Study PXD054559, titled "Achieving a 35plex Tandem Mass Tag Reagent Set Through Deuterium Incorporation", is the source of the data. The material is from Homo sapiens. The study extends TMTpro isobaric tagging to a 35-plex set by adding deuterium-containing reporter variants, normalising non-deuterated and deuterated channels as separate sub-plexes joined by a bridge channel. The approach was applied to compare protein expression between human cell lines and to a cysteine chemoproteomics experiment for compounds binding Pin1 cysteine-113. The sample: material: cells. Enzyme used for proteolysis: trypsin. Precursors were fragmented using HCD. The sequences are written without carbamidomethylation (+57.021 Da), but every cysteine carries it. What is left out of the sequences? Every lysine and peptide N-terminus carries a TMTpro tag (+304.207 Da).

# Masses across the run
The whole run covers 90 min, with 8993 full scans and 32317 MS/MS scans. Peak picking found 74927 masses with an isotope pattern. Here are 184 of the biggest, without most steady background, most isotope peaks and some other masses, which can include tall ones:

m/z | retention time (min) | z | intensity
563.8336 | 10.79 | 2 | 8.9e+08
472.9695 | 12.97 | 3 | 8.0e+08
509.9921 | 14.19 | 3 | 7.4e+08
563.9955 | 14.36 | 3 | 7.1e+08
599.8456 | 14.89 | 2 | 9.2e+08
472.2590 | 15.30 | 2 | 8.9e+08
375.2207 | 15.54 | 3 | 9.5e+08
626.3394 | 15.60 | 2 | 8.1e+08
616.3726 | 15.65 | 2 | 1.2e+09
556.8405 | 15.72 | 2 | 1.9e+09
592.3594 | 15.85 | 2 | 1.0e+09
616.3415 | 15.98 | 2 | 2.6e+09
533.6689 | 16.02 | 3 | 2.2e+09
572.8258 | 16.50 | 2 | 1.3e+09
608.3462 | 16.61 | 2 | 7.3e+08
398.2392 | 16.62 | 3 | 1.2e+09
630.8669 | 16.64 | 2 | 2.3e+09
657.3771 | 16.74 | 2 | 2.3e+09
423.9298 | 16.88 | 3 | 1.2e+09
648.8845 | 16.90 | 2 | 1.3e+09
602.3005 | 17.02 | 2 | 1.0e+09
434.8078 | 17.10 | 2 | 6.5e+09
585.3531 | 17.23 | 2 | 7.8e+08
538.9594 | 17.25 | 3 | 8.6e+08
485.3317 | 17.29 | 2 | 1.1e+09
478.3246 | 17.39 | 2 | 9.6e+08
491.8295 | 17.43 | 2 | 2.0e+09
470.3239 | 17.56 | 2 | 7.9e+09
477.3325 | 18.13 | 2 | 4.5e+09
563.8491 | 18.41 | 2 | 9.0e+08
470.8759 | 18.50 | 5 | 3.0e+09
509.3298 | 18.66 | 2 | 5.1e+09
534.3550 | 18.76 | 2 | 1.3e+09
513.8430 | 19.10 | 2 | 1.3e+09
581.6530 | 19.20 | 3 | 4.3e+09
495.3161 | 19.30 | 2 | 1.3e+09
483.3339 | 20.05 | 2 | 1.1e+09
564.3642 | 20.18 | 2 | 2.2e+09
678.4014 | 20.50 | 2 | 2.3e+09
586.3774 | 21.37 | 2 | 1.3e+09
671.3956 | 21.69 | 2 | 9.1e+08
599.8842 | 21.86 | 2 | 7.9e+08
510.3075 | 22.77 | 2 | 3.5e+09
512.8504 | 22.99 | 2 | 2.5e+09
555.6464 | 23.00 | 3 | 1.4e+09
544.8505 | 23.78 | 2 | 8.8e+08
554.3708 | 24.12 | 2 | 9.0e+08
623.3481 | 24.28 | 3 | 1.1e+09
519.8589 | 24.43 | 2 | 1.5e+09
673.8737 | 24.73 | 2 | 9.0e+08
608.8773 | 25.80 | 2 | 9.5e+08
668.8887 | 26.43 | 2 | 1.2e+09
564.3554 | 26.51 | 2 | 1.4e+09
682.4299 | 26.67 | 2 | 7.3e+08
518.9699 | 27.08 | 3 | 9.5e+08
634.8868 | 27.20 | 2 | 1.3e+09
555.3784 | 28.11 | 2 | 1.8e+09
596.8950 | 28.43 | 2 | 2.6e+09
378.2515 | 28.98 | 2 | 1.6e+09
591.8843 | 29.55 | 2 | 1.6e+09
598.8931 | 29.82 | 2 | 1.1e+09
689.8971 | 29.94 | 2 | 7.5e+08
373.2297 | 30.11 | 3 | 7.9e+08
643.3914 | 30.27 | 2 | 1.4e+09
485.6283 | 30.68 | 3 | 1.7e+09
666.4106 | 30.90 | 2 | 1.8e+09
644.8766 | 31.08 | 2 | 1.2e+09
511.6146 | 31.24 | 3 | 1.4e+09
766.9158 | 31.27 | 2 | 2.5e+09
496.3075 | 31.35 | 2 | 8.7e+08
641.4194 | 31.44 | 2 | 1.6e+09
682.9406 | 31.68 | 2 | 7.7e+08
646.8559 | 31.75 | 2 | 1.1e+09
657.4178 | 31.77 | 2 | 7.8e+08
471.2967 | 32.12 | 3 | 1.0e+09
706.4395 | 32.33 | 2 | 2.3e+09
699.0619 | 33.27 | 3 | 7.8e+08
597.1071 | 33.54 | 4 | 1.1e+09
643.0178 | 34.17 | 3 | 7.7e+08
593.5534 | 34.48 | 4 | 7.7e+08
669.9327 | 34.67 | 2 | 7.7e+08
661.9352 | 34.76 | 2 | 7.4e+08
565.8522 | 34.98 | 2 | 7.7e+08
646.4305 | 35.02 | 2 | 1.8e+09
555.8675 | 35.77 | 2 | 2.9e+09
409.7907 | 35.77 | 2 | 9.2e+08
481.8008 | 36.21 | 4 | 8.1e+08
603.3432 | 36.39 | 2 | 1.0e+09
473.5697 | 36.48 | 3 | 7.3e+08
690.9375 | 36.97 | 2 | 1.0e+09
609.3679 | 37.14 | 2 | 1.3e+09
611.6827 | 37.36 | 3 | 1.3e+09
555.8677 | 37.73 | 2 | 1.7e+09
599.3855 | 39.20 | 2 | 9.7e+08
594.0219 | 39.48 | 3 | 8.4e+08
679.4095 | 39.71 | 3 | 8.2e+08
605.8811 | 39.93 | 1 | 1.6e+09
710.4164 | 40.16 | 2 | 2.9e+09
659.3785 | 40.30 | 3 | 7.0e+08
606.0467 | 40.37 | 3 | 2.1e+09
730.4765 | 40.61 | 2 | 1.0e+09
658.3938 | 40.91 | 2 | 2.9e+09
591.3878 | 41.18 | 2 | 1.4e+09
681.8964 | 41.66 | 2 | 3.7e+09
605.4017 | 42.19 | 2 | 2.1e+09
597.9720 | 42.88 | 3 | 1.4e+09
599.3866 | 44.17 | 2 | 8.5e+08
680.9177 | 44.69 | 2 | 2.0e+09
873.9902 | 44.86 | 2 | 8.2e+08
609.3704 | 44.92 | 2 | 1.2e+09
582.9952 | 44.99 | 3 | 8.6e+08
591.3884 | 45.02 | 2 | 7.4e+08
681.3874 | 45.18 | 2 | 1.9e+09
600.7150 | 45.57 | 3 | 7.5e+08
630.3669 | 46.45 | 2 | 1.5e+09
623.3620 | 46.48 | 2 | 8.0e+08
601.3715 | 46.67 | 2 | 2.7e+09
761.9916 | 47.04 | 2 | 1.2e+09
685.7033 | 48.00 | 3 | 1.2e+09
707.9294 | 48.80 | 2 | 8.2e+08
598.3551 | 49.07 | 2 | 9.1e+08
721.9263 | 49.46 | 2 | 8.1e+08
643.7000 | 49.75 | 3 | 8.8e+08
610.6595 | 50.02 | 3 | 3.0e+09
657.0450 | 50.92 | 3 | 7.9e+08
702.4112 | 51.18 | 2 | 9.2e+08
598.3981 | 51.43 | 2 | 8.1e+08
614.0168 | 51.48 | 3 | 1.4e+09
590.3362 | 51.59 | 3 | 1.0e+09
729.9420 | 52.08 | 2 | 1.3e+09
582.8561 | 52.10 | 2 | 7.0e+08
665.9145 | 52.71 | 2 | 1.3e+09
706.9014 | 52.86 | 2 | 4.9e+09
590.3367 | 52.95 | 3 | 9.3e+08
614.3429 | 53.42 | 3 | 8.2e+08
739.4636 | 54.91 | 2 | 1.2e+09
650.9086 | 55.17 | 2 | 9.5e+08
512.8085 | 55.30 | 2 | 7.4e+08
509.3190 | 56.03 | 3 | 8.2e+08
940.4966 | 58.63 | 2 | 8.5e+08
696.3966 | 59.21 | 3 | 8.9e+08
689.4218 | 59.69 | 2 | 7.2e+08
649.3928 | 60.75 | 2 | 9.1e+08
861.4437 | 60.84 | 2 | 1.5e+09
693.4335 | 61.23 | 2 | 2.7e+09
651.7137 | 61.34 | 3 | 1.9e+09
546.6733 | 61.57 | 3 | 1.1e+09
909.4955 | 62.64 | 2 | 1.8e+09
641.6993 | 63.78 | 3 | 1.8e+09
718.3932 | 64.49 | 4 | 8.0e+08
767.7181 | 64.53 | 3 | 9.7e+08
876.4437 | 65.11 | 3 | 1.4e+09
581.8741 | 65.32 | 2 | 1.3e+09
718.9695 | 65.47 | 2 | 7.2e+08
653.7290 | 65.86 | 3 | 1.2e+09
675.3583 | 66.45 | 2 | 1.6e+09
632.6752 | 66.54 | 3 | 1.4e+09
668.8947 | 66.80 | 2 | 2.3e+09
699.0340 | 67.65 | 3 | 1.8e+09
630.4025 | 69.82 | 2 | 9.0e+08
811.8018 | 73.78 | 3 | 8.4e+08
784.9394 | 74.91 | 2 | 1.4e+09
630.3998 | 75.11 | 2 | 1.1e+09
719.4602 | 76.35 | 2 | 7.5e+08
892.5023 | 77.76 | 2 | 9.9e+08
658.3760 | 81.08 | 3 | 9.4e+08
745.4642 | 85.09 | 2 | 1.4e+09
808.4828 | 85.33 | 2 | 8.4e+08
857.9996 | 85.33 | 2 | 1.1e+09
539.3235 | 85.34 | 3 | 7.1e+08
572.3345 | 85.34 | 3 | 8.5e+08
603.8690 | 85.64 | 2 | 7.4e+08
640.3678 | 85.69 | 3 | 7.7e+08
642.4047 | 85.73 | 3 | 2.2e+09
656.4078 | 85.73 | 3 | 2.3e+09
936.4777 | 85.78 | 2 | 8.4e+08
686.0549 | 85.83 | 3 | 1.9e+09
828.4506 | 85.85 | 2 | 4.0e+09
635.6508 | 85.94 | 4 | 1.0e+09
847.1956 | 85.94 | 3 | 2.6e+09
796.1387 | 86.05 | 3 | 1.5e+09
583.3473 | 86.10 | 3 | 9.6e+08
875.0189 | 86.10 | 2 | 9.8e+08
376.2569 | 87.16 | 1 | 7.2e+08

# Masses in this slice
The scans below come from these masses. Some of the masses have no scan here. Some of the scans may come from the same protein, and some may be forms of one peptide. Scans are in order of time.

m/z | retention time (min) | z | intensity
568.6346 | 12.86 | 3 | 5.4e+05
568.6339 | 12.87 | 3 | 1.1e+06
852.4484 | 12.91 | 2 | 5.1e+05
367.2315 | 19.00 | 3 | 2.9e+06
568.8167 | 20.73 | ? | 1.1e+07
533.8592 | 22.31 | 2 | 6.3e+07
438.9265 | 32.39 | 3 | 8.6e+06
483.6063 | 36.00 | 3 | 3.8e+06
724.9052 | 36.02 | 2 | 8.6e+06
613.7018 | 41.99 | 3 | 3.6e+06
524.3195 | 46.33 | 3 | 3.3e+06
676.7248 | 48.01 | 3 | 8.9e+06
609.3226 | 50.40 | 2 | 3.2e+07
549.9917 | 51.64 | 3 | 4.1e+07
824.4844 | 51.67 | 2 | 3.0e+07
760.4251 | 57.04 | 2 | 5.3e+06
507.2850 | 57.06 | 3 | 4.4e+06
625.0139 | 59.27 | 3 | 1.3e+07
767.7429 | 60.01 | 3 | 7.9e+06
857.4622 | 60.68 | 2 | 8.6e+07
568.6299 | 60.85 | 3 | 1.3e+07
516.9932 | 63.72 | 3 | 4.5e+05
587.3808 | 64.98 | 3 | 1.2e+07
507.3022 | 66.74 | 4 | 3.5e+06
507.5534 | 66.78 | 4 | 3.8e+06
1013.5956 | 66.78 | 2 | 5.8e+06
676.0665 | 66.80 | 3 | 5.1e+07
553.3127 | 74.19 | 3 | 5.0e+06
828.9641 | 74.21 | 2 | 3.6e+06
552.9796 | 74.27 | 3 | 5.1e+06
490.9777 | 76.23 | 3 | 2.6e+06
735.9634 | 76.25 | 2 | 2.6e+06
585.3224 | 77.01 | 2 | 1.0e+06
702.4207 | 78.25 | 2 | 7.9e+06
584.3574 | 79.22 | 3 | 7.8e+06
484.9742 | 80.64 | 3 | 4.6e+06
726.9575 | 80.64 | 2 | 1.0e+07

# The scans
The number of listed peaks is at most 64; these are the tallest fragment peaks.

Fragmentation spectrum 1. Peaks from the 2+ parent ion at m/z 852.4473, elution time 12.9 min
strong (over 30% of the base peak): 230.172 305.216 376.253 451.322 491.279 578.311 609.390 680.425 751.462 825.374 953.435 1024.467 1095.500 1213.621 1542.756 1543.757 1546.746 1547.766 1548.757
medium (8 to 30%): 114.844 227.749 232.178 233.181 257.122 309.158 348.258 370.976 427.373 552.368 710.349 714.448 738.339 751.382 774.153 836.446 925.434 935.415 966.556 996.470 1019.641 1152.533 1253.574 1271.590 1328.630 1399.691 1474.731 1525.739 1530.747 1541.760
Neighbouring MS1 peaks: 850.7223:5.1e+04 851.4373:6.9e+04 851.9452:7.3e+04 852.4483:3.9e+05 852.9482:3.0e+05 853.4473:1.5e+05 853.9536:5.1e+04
Peptide call: ADSCSQAAGTK
Posterior probability: 0.99
Alternative assignments: -
Assignments:
y1+ +K: 451.32
y2+ +T: 552.37
y3+ +G: 609.39
y4+ +A: 680.43
y5+ +A: 751.46
y7+ +SQ: 966.56
y9+ +SC: 1213.62
y10+ +D: 1328.63
b1+ +A: 376.25
b2+ +D: 491.28
b3+ +S: 578.31
b4+ +C: 738.34
b5+ +S: 825.37
b6+ +Q: 953.44
b7+ +A: 1024.47
b8+ +A: 1095.50
b9+ +G: 1152.53
b10+ +T: 1253.57
b6-H2O+: 935.42
a1+: 348.26
a4+: 710.35
a6+: 925.43
a7+: 996.47
tag ion: 305.22

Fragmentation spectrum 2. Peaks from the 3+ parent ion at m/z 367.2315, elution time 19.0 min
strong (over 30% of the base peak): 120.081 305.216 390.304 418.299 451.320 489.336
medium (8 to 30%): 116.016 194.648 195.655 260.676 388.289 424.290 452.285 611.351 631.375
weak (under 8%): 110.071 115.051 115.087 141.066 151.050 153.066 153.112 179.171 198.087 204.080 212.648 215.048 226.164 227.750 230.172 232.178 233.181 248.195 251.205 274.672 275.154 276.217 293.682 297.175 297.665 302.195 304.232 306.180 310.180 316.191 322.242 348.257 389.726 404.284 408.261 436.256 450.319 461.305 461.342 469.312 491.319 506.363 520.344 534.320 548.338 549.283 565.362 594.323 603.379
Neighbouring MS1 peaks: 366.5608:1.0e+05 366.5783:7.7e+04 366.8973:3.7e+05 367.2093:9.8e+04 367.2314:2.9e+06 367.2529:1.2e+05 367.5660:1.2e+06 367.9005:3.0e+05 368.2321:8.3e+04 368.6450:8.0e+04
Peptide call: no reliable match

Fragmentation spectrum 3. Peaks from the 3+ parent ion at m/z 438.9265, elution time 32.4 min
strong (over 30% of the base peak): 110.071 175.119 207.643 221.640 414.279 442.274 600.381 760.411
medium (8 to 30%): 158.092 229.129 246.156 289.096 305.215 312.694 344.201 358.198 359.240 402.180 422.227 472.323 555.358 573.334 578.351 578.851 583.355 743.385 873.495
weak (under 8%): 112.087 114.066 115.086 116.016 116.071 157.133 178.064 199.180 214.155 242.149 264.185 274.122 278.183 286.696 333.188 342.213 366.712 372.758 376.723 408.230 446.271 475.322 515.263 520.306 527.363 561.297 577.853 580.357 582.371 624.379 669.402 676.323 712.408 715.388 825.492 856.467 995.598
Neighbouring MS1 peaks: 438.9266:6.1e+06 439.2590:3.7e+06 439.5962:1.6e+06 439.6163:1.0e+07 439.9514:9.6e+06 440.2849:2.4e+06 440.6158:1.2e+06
Peptide call: HLCQLLAR
Posterior probability: 0.99
Alternative assignments: -
Assignments:
y1+ +R: 175.12
y2+ +A: 246.16
y3+ +L: 359.24
y4+ +L: 472.32
y5+ +Q: 600.38
y6+ +C: 760.41
y7+ +L: 873.50
b1+ +H: 442.27
b1++: 221.64
b2+ +L: 555.36
b2++: 278.18
b3+ +C: 715.39
b3++: 358.20
b4++ +Q: 422.23
y1-NH3+: 158.09
y2-NH3+: 229.13
y3-NH3+: 342.21
y5-NH3+: 583.36
y6-NH3+: 743.39
y7-NH3+: 856.47
a1+: 414.28
a2+: 527.36
internal QL-CO: 214.16
internal QL: 242.15
internal LC: 274.12
internal CQ: 289.10
internal LCQ: 402.18
internal LCQL: 515.26
imm. H: 110.07
imm. R-NH3: 112.09
tag ion: 305.22

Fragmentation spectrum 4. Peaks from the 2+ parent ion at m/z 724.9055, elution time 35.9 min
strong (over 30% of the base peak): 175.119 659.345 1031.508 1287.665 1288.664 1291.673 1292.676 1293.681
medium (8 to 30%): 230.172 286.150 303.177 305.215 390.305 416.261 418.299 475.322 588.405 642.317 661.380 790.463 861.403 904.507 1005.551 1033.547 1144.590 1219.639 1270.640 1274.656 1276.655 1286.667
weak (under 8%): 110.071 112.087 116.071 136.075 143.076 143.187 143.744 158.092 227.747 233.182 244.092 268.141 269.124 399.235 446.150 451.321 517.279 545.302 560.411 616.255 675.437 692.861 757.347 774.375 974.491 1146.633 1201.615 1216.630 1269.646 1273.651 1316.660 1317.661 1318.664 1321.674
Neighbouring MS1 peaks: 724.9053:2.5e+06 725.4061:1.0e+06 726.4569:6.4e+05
Peptide call: LGLSDNEIQR
Posterior probability: 0.99
Alternative assignments: -
Assignments:
y1+ +R: 175.12
y2+ +Q: 303.18
y3+ +I: 416.26
y4+ +E: 545.30
y5+ +N: 659.35
y6+ +D: 774.38
y7+ +S: 861.40
y8+ +L: 974.49
y9+ +G: 1031.51
b1+ +L: 418.30
b2+ +G: 475.32
b3+ +L: 588.41
b4+ +S: 675.44
b5+ +D: 790.46
b6+ +N: 904.51
b7+ +E: 1033.55
b8+ +I: 1146.63
y1-NH3+: 158.09
y2-NH3+: 286.15
y3-NH3+: 399.24
y5-NH3+: 642.32
y6-NH3+: 757.35
a1+: 390.31
a3+: 560.41
a7+: 1005.55
internal NE: 244.09
internal SDNE: 446.15
imm. R-NH3: 112.09
tag ion: 305.22

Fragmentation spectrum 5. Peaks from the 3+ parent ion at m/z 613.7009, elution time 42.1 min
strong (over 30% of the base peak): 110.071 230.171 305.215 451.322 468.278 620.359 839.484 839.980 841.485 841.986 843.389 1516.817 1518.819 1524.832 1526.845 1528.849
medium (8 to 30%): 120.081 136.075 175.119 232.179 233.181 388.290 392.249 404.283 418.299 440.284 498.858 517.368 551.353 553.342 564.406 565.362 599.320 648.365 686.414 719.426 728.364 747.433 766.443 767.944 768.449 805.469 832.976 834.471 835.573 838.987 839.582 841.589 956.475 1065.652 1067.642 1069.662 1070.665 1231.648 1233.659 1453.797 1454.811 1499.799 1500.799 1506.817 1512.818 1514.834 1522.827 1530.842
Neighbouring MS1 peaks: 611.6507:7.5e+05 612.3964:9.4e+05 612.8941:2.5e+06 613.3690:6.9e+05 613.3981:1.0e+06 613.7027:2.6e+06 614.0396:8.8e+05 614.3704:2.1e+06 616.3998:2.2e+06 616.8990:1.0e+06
Peptide call: YMEDLKK
Posterior probability: 0.98
Alternative assignments: -
Assignments:
y1+ +K: 451.32
y3++ +LK: 498.86
y6++ +MED: 686.41
b1+ +Y: 468.28
b2+ +M: 599.32
b3+ +E: 728.36
b4+ +D: 843.39
b5+ +L: 956.48
a1+: 440.28
imm. Y: 136.08
tag ion: 305.22

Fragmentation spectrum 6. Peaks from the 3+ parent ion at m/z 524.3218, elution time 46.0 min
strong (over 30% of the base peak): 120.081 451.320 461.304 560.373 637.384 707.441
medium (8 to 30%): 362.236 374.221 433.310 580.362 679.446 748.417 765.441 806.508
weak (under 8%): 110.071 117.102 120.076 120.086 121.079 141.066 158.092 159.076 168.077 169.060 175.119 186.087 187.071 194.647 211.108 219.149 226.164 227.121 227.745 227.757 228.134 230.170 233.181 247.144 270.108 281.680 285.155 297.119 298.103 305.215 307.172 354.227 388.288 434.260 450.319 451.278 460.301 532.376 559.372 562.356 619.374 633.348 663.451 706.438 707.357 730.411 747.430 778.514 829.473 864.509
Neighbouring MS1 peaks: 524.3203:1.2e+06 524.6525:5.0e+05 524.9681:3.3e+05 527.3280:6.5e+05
Peptide call: GVVFVQGEK
Posterior probability: 0.99
Alternative assignments: -
Assignments:
y1+ +K: 451.32
y1++: 226.16
y2+ +E: 580.36
y3+ +G: 637.38
y4+ +Q: 765.44
y5+ +V: 864.51
b1+ +G: 362.24
b2+ +V: 461.30
b3+ +V: 560.37
b4+ +F: 707.44
b5+ +V: 806.51
y2-H2O+: 562.36
y2-H2O++: 281.68
y3-H2O+: 619.37
y4-H2O+: 747.43
y4-NH3+: 748.42
y4-H2O++: 374.22
a2+: 433.31
a3+: 532.38
a4+: 679.45
a5+: 778.51
internal QG-CO: 158.09
internal GE-CO: 159.08
internal GE-H2O: 169.06
internal QG: 186.09
internal GE: 187.07
internal VF-CO: 219.15
internal VQ: 228.13
internal VF: 247.14
internal VQG: 285.16
imm. F: 120.08
tag ion: 305.22

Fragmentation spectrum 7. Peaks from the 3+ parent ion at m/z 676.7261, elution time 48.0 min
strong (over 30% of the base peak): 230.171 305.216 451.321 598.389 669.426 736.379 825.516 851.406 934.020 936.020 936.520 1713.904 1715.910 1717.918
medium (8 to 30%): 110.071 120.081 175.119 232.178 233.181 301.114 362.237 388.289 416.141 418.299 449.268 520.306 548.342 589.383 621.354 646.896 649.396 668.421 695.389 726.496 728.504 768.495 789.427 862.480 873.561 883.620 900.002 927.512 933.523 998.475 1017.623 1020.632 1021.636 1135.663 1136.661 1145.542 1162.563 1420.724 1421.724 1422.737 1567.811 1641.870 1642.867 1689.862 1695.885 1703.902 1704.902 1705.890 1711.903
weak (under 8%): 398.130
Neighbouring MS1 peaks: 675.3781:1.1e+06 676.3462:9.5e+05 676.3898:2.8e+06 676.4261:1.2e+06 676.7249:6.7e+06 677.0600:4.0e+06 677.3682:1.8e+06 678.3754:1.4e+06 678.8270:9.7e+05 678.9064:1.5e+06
Peptide call: GSATDDFFKK
Posterior probability: 0.99
Alternative assignments: -
Assignments:
y1+ +K: 451.32
y2+ +K: 883.62
y4++ +FF: 589.38
y5++ +D: 646.90
b1+ +G: 362.24
b2+ +S: 449.27
b3+ +A: 520.31
b4+ +T: 621.35
b5+ +D: 736.38
b6+ +D: 851.41
b7+ +F: 998.48
b8+ +F: 1145.54
b9++ +K: 789.43
imm. F: 120.08
tag ion: 305.22

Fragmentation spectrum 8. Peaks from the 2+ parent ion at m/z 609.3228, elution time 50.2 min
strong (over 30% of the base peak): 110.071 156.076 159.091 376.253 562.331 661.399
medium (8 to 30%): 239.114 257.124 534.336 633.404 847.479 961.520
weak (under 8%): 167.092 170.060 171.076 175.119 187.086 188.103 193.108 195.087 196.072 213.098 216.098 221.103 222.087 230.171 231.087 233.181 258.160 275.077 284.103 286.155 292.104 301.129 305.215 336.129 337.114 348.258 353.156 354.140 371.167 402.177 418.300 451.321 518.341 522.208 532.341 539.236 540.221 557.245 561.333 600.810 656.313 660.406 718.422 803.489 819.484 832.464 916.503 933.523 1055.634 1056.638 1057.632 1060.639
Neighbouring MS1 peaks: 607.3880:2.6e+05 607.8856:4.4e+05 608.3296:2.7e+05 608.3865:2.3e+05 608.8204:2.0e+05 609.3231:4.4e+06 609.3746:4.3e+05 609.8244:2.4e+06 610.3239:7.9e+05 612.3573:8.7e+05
Peptide call: AWVWNTH
Posterior probability: 0.99
Alternative assignments: -
Assignments:
y1+ +H: 156.08
y2+ +T: 257.12
y3+ +N: 371.17
y4+ +W: 557.25
y5+ +V: 656.31
b1+ +A: 376.25
b2+ +W: 562.33
b3+ +V: 661.40
b4+ +W: 847.48
b5+ +N: 961.52
y2-H2O+: 239.11
y3-H2O+: 353.16
y3-NH3+: 354.14
y4-H2O+: 539.24
y4-NH3+: 540.22
a1+: 348.26
a2+: 534.34
a3+: 633.40
a4+: 819.48
a5+: 933.52
prec-NH3++: 600.81
internal NT-CO: 188.10
internal NT: 216.10
internal WV-CO: 258.16
internal WV: 286.16
internal WN: 301.13
internal WNT: 402.18
imm. H: 110.07
imm. W: 159.09
tag ion: 305.22

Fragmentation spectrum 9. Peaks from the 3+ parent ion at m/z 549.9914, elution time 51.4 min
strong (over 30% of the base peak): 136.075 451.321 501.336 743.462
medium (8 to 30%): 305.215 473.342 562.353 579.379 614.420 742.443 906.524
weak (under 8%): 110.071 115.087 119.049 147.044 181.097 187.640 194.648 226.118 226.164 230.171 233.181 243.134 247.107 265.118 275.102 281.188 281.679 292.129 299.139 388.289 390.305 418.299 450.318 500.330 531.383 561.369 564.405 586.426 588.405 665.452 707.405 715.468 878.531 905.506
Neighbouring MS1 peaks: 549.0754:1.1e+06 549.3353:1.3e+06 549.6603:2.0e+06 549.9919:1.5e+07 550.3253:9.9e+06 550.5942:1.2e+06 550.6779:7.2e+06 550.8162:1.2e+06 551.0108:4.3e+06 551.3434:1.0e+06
Peptide call: PVLEYYQK
Posterior probability: 0.99
Alternative assignments: -
Assignments:
y1+ +K: 451.32
y1++: 226.16
y2+ +Q: 579.38
y3+ +Y: 742.44
y4+ +Y: 905.51
b2+ +PV: 501.34
b3+ +L: 614.42
b4+ +E: 743.46
b5+ +Y: 906.52
y2-H2O+: 561.37
y2-NH3+: 562.35
y2-NH3++: 281.68
a2+: 473.34
a3+: 586.43
a4+: 715.47
a5+: 878.53
internal LE: 243.13
internal YQ: 292.13
imm. Y: 136.08
tag ion: 305.22

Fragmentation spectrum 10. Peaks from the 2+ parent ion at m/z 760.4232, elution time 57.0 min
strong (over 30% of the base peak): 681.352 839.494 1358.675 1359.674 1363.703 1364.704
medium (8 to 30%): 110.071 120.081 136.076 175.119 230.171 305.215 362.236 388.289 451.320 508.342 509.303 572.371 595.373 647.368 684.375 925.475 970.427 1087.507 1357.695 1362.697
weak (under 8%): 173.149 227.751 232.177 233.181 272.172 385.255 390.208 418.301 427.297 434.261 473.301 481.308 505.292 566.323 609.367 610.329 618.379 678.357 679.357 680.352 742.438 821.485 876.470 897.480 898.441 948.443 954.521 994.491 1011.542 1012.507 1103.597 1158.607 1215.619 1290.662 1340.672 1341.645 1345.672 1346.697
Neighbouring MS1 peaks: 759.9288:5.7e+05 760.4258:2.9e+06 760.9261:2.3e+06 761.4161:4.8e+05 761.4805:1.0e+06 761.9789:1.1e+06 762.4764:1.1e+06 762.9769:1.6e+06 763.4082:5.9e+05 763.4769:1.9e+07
Peptide call: GFGDPFSGK
Posterior probability: 0.99
Alternative assignments: -
Assignments:
y1+ +K: 451.32
y2+ +G: 508.34
y3+ +S: 595.37
y4+ +F: 742.44
y5+ +P: 839.49
y6+ +D: 954.52
y7+ +G: 1011.54
y8+ +F: 1158.61
b1+ +G: 362.24
b2+ +F: 509.30
b3+ +G: 566.32
b4+ +D: 681.35
b6+ +PF: 925.48
b7+ +S: 1012.51
y5-H2O+: 821.49
b7-H2O+: 994.49
a2+: 481.31
a6+: 897.48
imm. F: 120.08
tag ion: 305.22

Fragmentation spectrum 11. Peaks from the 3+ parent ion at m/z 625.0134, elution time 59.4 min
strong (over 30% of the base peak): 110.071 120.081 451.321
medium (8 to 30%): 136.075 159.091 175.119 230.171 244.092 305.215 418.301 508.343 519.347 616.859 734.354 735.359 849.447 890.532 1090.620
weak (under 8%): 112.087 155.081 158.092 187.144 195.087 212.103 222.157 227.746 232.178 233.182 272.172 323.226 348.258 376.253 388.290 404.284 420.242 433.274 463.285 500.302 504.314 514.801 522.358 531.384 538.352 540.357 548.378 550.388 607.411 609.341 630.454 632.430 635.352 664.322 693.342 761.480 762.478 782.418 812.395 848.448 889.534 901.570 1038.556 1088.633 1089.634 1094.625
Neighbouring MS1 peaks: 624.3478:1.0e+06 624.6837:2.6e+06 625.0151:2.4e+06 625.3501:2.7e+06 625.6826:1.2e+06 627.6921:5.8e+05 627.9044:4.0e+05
Peptide call: unassigned

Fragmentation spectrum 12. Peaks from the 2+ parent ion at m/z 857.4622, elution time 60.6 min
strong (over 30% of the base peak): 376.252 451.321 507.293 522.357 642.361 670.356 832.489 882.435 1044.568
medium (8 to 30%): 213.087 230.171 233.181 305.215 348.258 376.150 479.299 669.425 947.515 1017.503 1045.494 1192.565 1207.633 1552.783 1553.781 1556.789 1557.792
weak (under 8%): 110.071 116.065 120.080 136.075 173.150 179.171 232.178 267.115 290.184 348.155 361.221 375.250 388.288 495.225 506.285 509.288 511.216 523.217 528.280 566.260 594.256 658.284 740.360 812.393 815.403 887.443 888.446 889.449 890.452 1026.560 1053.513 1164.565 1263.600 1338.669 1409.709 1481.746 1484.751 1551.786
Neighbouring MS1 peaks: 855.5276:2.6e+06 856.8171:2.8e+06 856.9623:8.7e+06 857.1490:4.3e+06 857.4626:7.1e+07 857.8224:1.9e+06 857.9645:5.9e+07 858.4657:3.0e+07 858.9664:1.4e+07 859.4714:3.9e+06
Peptide call: AMYPDYFAK
Posterior probability: 0.99
Alternative assignments: -
Assignments:
y1+ +K: 451.32
y2+ +A: 522.36
y3+ +F: 669.43
y4+ +Y: 832.49
y5+ +D: 947.52
y6+ +P: 1044.57
y7+ +Y: 1207.63
y8+ +M: 1338.67
b1+ +A: 376.25
b2+ +M: 507.29
b3+ +Y: 670.36
b5+ +PD: 882.44
b6+ +Y: 1045.49
b7+ +F: 1192.57
b8+ +A: 1263.60
y6-H2O+: 1026.56
a1+: 348.26
a2+: 479.30
a3+: 642.36
a6+: 1017.50
a7+: 1164.57
internal PD: 213.09
internal YPD: 376.15
internal PDYF: 523.22
internal PDYFA: 594.26
imm. F: 120.08
imm. Y: 136.08
tag ion: 305.22

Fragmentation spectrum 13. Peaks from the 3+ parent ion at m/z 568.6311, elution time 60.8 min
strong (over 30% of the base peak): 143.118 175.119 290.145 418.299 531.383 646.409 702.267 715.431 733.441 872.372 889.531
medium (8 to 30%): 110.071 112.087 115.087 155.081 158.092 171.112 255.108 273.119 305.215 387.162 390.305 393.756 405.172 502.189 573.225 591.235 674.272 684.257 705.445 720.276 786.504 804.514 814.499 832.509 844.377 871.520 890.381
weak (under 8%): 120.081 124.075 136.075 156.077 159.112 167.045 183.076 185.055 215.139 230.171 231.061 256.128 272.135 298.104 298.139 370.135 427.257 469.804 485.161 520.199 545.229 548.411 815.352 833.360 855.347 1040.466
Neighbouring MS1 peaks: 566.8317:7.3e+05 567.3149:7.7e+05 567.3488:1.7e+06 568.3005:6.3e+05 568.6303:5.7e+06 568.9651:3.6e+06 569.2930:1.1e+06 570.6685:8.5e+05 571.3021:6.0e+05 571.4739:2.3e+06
Peptide call: unknown

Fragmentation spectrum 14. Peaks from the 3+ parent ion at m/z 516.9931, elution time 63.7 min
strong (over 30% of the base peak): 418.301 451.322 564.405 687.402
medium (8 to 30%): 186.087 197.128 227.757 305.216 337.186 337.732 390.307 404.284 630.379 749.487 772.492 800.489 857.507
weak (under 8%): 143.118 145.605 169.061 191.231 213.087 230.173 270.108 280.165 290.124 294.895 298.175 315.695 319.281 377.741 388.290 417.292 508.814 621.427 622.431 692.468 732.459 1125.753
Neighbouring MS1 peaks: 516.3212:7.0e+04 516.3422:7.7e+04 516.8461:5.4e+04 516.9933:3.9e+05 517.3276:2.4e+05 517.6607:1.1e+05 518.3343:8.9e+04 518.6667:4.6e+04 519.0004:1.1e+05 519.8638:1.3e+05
Peptide call: LPDGIGQLK
Posterior probability: 0.99
Alternative assignments: -
Assignments:
y1+ +K: 451.32
y2+ +L: 564.41
y3+ +Q: 692.47
y4+ +G: 749.49
b1+ +L: 418.30
b3+ +PD: 630.38
b4+ +G: 687.40
b5+ +I: 800.49
b6+ +G: 857.51
y4-NH3+: 732.46
y7-H2O++: 508.81
a1+: 390.31
a5+: 772.49
internal GQ: 186.09
internal PD: 213.09
internal PDG: 270.11
tag ion: 305.22

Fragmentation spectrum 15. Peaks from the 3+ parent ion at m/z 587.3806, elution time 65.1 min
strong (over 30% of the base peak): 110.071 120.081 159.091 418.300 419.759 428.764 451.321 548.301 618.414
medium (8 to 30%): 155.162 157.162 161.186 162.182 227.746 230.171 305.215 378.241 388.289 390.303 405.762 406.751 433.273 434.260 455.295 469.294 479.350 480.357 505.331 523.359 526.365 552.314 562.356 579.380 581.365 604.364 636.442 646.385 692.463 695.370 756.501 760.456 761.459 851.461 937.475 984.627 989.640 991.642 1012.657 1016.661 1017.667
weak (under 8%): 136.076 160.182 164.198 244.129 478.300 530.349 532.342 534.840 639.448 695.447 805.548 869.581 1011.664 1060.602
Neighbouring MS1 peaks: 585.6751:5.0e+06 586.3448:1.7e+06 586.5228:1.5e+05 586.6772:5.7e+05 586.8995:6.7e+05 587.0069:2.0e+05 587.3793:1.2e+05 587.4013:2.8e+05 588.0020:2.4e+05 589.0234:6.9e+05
Peptide call: SLIHTVLLQK
Posterior probability: 0.98
Alternative assignments: -
Assignments:
y1+ +K: 451.32
y2+ +Q: 579.38
y3+ +L: 692.46
y4+ +L: 805.55
b2+ +SL: 505.33
b3+ +I: 618.41
b4++ +H: 378.24
b5++ +T: 428.76
b6++ +V: 478.30
b7++ +L: 534.84
y2-NH3+: 562.36
b5-H2O++: 419.76
b6-H2O++: 469.29
imm. H: 110.07
tag ion: 305.22

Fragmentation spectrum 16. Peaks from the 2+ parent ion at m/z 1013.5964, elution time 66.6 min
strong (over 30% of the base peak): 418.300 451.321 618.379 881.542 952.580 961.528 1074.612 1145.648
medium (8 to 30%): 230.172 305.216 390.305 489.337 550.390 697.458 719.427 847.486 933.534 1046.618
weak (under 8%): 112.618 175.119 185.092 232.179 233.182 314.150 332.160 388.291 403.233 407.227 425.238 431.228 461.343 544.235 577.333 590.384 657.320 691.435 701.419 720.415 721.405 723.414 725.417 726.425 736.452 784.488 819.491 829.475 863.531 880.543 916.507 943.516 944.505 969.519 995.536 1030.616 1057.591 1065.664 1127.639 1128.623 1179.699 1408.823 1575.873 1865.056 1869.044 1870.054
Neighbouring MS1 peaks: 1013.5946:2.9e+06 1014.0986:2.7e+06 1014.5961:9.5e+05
Peptide call: LAETQNIAPSFVK
Posterior probability: 0.99
Alternative assignments: -
Assignments:
y1+ +K: 451.32
y2+ +V: 550.39
y3+ +F: 697.46
y4+ +S: 784.49
y5+ +P: 881.54
y6+ +A: 952.58
y7+ +I: 1065.66
y8+ +N: 1179.70
y10+ +TQ: 1408.82
b1+ +L: 418.30
b2+ +A: 489.34
b3+ +E: 618.38
b4+ +T: 719.43
b5+ +Q: 847.49
b6+ +N: 961.53
b7+ +I: 1074.61
b8+ +A: 1145.65
b12+: 1575.87
y5-H2O+: 863.53
b4-H2O+: 701.42
b5-H2O+: 829.48
b6-H2O+: 943.52
b6-NH3+: 944.51
b7-NH3+: 1057.59
b8-H2O+: 1127.64
b8-NH3+: 1128.62
a1+: 390.31
a2+: 461.34
a3+: 590.38
a4+: 691.44
a5+: 819.49
a6+: 933.53
a7+: 1046.62
internal PS: 185.09
internal PSF-H2O: 314.15
internal PSF: 332.16
internal PSFV: 431.23
tag ion: 305.22

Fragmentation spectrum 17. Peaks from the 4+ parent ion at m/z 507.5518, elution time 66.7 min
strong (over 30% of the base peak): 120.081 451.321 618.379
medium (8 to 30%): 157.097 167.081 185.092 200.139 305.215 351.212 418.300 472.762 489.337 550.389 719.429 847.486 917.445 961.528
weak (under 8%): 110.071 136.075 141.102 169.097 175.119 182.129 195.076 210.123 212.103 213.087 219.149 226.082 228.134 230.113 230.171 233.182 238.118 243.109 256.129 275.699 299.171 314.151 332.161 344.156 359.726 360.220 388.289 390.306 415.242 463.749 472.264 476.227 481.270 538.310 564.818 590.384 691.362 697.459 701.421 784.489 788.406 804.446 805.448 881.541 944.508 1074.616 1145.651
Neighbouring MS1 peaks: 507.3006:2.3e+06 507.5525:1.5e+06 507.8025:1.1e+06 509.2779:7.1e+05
Peptide call: LAETQNIAPSFVK at M+1
Posterior probability: 0.99
Alternative assignments: -
Assignments:
y1+ +K: 451.32
y2+ +V: 550.39
y2++: 275.70
y3+ +F: 697.46
y4+ +S: 784.49
y5+ +P: 881.54
b1+ +L: 418.30
b2+ +A: 489.34
b3+ +E: 618.38
b4+ +T: 719.43
b5+ +Q: 847.49
b6+ +N: 961.53
b7+ +I: 1074.62
b8+ +A: 1145.65
b4-H2O+: 701.42
b6-NH3+: 944.51
a1+: 390.31
a3+: 590.38
internal AP-CO: 141.10
internal PS-CO: 157.10
internal PS-H2O: 167.08
internal AP: 169.10
internal PS: 185.09
internal NI-CO: 200.14
internal TQ-H2O: 212.10
internal NI: 228.13
internal TQ: 230.11
internal APS-H2O: 238.12
internal QN: 243.11
internal APS: 256.13
internal NIA: 299.17
internal PSF-H2O: 314.15
internal PSF: 332.16
internal TQN: 344.16
imm. F: 120.08
tag ion: 305.22

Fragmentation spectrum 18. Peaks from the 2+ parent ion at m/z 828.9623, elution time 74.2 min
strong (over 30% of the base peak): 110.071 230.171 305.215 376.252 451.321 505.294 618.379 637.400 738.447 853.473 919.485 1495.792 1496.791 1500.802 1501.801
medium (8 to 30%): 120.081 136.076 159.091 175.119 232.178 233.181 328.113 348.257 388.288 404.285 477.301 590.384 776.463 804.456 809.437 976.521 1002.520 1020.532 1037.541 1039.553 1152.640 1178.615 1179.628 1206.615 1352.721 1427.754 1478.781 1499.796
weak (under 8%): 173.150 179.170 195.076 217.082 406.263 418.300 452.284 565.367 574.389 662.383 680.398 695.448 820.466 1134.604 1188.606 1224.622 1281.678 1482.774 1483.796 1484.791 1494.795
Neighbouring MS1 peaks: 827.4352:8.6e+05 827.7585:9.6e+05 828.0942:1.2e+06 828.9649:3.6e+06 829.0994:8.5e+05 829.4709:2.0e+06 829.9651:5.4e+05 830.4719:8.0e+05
Peptide call: AELWDTWK
Posterior probability: 0.99
Alternative assignments: -
Assignments:
y1+ +K: 451.32
y2+ +W: 637.40
y3+ +T: 738.45
y4+ +D: 853.47
y5+ +W: 1039.55
y6+ +L: 1152.64
y7+ +E: 1281.68
b1+ +A: 376.25
b2+ +E: 505.29
b3+ +L: 618.38
b4+ +W: 804.46
b5+ +D: 919.49
b6+ +T: 1020.53
b7+ +W: 1206.62
b6-H2O+: 1002.52
b7-H2O+: 1188.61
a1+: 348.26
a2+: 477.30
a3+: 590.38
a4+: 776.46
a7+: 1178.62
internal DT: 217.08
imm. W: 159.09
tag ion: 305.22
a7+ iso1: 1179.63

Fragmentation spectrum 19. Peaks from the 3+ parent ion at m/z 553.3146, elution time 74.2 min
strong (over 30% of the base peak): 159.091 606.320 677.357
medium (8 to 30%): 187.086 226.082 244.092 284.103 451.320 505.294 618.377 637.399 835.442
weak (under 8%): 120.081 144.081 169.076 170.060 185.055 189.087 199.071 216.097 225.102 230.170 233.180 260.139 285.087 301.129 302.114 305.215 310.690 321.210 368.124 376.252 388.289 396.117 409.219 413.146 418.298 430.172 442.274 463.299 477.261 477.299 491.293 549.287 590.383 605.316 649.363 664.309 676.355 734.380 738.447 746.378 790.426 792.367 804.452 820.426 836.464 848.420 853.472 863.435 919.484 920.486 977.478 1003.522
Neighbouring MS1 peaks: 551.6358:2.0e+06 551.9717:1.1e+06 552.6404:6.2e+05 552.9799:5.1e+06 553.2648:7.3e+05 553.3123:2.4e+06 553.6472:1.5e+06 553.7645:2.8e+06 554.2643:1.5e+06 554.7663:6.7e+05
Peptide call: AELWDTWK at M+1
Posterior probability: 0.99
Alternative assignments: -
Assignments:
y1+ +K: 451.32
y2+ +W: 637.40
y3+ +T: 738.45
y4+ +D: 853.47
b1+ +A: 376.25
b2+ +E: 505.29
b3+ +L: 618.38
b4+ +W: 804.45
b5+ +D: 919.48
y2-NH3++: 310.69
a2+: 477.30
a3+: 590.38
internal WD: 302.11
imm. W: 159.09
tag ion: 305.22
b5+ iso1: 920.49

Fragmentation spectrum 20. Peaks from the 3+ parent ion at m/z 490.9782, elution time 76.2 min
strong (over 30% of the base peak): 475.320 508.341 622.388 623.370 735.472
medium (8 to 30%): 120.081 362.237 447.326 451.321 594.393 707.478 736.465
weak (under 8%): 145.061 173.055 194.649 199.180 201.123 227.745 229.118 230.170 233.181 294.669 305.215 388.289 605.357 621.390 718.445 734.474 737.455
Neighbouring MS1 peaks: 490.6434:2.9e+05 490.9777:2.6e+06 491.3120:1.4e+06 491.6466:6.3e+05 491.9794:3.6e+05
Peptide call: GLFIIDGK
Posterior probability: 0.99
Alternative assignments: -
Assignments:
y1+ +K: 451.32
y2+ +G: 508.34
y3+ +D: 623.37
b1+ +G: 362.24
b2+ +L: 475.32
b3+ +F: 622.39
b4+ +I: 735.47
y3-H2O+: 605.36
y4-H2O+: 718.45
a2+: 447.33
a3+: 594.39
a4+: 707.48
internal DG-CO: 145.06
internal DG: 173.06
internal ID-CO: 201.12
internal ID: 229.12
imm. F: 120.08
tag ion: 305.22

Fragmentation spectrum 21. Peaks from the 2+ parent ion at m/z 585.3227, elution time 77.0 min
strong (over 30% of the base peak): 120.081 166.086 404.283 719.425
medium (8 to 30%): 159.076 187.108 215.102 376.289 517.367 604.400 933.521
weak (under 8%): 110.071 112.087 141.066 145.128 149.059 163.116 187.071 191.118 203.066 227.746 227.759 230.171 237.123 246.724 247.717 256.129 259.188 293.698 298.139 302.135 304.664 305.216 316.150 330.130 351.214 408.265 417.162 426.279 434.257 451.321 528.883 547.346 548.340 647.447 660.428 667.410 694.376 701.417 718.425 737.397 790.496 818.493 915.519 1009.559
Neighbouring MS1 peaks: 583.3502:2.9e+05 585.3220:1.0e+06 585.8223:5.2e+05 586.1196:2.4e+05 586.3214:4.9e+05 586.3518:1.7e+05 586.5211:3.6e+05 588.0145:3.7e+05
Peptide call: VLSDVDAF
Posterior probability: 0.99
Alternative assignments: -
Assignments:
y1+ +F: 166.09
y2+ +A: 237.12
b1+ +V: 404.28
b2+ +L: 517.37
b3+ +S: 604.40
b4+ +D: 719.43
b5+ +V: 818.49
b6+ +D: 933.52
b4-H2O+: 701.42
a1+: 376.29
a5+: 790.50
internal DA-CO: 159.08
internal DA: 187.07
internal DV-CO: 187.11
internal SD: 203.07
internal DV: 215.10
internal LSD-H2O: 298.14
internal SDV: 302.14
internal LSD: 316.15
internal DVD: 330.13
internal SDVD: 417.16
imm. F: 120.08
tag ion: 305.22

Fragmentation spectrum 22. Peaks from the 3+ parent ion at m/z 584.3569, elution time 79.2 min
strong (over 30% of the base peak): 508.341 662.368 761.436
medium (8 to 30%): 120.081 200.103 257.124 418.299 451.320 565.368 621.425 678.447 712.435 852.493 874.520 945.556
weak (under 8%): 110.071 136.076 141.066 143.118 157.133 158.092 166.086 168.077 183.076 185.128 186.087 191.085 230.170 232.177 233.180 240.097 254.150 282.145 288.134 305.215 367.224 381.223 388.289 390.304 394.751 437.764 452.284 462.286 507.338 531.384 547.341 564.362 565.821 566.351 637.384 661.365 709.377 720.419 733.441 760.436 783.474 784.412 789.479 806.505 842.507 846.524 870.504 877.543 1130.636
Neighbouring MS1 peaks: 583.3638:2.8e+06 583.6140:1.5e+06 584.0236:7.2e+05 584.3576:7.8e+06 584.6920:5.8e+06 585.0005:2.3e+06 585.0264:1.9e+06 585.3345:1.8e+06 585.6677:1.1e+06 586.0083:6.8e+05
Peptide call: IEDVIAQGIGK
Posterior probability: 0.99
Alternative assignments: -
Assignments:
y1+ +K: 451.32
y2+ +G: 508.34
y3+ +I: 621.43
y4+ +G: 678.45
y5+ +Q: 806.51
y6+ +A: 877.54
b1+ +I: 418.30
b2+ +E: 547.34
b3+ +D: 662.37
b4+ +V: 761.44
b5+ +I: 874.52
b6+ +A: 945.56
b8+ +QG: 1130.64
y5-NH3+: 789.48
a1+: 390.30
a4+: 733.44
a5+: 846.52
internal IA-CO: 157.13
internal QG-CO: 158.09
internal IA: 185.13
internal QG: 186.09
internal AQ: 200.10
internal AQG: 257.12
tag ion: 305.22

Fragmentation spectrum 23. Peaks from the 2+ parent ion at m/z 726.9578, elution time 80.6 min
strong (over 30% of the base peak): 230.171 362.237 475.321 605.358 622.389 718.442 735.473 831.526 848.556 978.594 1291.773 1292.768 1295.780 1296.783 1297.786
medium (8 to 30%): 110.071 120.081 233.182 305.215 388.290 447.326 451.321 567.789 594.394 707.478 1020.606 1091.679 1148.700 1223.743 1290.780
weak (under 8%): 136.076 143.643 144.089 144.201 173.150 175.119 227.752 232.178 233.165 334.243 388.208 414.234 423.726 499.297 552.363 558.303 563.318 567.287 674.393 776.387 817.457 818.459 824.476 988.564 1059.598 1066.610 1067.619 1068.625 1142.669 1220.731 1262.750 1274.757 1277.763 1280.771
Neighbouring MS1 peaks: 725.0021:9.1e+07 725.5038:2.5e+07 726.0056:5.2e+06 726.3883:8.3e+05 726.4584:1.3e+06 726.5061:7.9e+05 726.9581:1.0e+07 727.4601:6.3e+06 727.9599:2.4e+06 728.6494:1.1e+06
Against scan 20, the neutral mass is about 18.01 Da lighter. The peaks in common include that scan's b1+, b2+, b3+, b4+ and y1+. Shifted by that mass: that scan's y3+ to 605.36.
Peptide call: GLFIID[Dehydrated]GK
Posterior probability: 0.90
Alternative assignments: -
Assignments:
y1+ +K: 451.32
y3+ +D[Dehydrated]G: 605.36
y4+ +I: 718.44
y5+ +I: 831.53
y6+ +F: 978.59
y7+ +L: 1091.68
b1+ +G: 362.24
b2+ +L: 475.32
b3+ +F: 622.39
b4+ +I: 735.47
b5+ +I: 848.56
a1+: 334.24
a2+: 447.33
a3+: 594.39
a4+: 707.48
imm. F: 120.08
tag ion: 305.22

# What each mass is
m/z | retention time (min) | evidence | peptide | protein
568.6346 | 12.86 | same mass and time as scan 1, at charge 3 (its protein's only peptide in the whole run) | ADSCSQAAGTK | SCAF1 (rests on one peptide)
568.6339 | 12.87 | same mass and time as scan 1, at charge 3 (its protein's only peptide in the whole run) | ADSCSQAAGTK | SCAF1 (rests on one peptide)
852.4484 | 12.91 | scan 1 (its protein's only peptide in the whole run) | ADSCSQAAGTK | SCAF1 (rests on one peptide)
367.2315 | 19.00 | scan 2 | unlabelled | -
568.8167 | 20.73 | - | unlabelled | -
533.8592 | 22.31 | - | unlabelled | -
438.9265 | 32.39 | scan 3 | HLCQLLAR | FBXL18
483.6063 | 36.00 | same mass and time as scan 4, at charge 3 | LGLSDNEIQR | SCRIB (or a close relative)
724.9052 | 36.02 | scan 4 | LGLSDNEIQR | SCRIB (or a close relative)
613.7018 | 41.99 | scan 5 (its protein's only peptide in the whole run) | YMEDLKK | PGM2L1 (rests on one peptide)
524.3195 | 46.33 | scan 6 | GVVFVQGEK | TFIP11
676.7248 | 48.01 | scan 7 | GSATDDFFKK | EPS15L1
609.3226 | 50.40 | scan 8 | AWVWNTH | RANBP1
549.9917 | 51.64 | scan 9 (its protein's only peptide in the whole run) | PVLEYYQK | AK3 (rests on one peptide)
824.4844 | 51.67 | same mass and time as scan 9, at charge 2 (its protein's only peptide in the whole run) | PVLEYYQK | AK3 (rests on one peptide)
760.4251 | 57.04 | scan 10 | GFGDPFSGK | EPS15L1
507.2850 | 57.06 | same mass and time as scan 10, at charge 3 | GFGDPFSGK | EPS15L1
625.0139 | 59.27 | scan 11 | unlabelled | -
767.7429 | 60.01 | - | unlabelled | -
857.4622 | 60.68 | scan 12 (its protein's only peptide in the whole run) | AMYPDYFAK | NDUFB9 (rests on one peptide)
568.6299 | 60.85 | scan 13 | unlabelled | -
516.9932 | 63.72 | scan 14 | LPDGIGQLK | SCRIB
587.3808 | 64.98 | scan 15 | SLIHTVLLQK | FBXL18
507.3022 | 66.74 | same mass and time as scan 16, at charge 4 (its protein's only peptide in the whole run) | LAETQNIAPSFVK | YME1L1 (rests on one peptide)
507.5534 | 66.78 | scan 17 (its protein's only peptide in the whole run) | LAETQNIAPSFVK at M+1 | YME1L1 (rests on one peptide)
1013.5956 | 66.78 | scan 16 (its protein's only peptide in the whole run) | LAETQNIAPSFVK | YME1L1 (rests on one peptide)
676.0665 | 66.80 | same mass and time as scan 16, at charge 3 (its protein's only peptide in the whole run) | LAETQNIAPSFVK | YME1L1 (rests on one peptide)
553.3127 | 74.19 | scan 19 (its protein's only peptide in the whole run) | AELWDTWK at M+1 | NOC4L (rests on one peptide)
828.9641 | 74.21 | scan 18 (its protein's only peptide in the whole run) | AELWDTWK | NOC4L (rests on one peptide)
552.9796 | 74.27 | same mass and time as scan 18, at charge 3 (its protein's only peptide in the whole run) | AELWDTWK | NOC4L (rests on one peptide)
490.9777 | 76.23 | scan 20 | GLFIIDGK | PRDX2
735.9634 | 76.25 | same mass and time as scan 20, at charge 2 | GLFIIDGK | PRDX2
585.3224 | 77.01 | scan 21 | VLSDVDAF | XPO5
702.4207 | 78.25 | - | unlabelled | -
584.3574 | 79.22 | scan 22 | IEDVIAQGIGK | RPLP2
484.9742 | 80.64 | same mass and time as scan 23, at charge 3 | GLFIID[Dehydrated]GK | PRDX2
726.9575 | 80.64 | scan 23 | GLFIID[Dehydrated]GK | PRDX2

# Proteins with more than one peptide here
- Scans 3 and 15: 2 peptides of F-box/LRR-repeat protein 18 (FBXL18, Q96ME1). These scans cover residues 67-76 and 404-411 of its 718 residues.
- Scans 4 and 14: 2 peptides of Protein scribble homolog (SCRIB, Q14160). These scans cover residues 64-73 and 258-266 of its 1655 residues. 1 of the peptides could also come from a close relative.
- Scans 7 and 10: 2 peptides of Epidermal growth factor receptor substrate 15-like 1 (EPS15L1, Q9UBC2). These scans cover residues 671-680 and 830-838 of its 864 residues.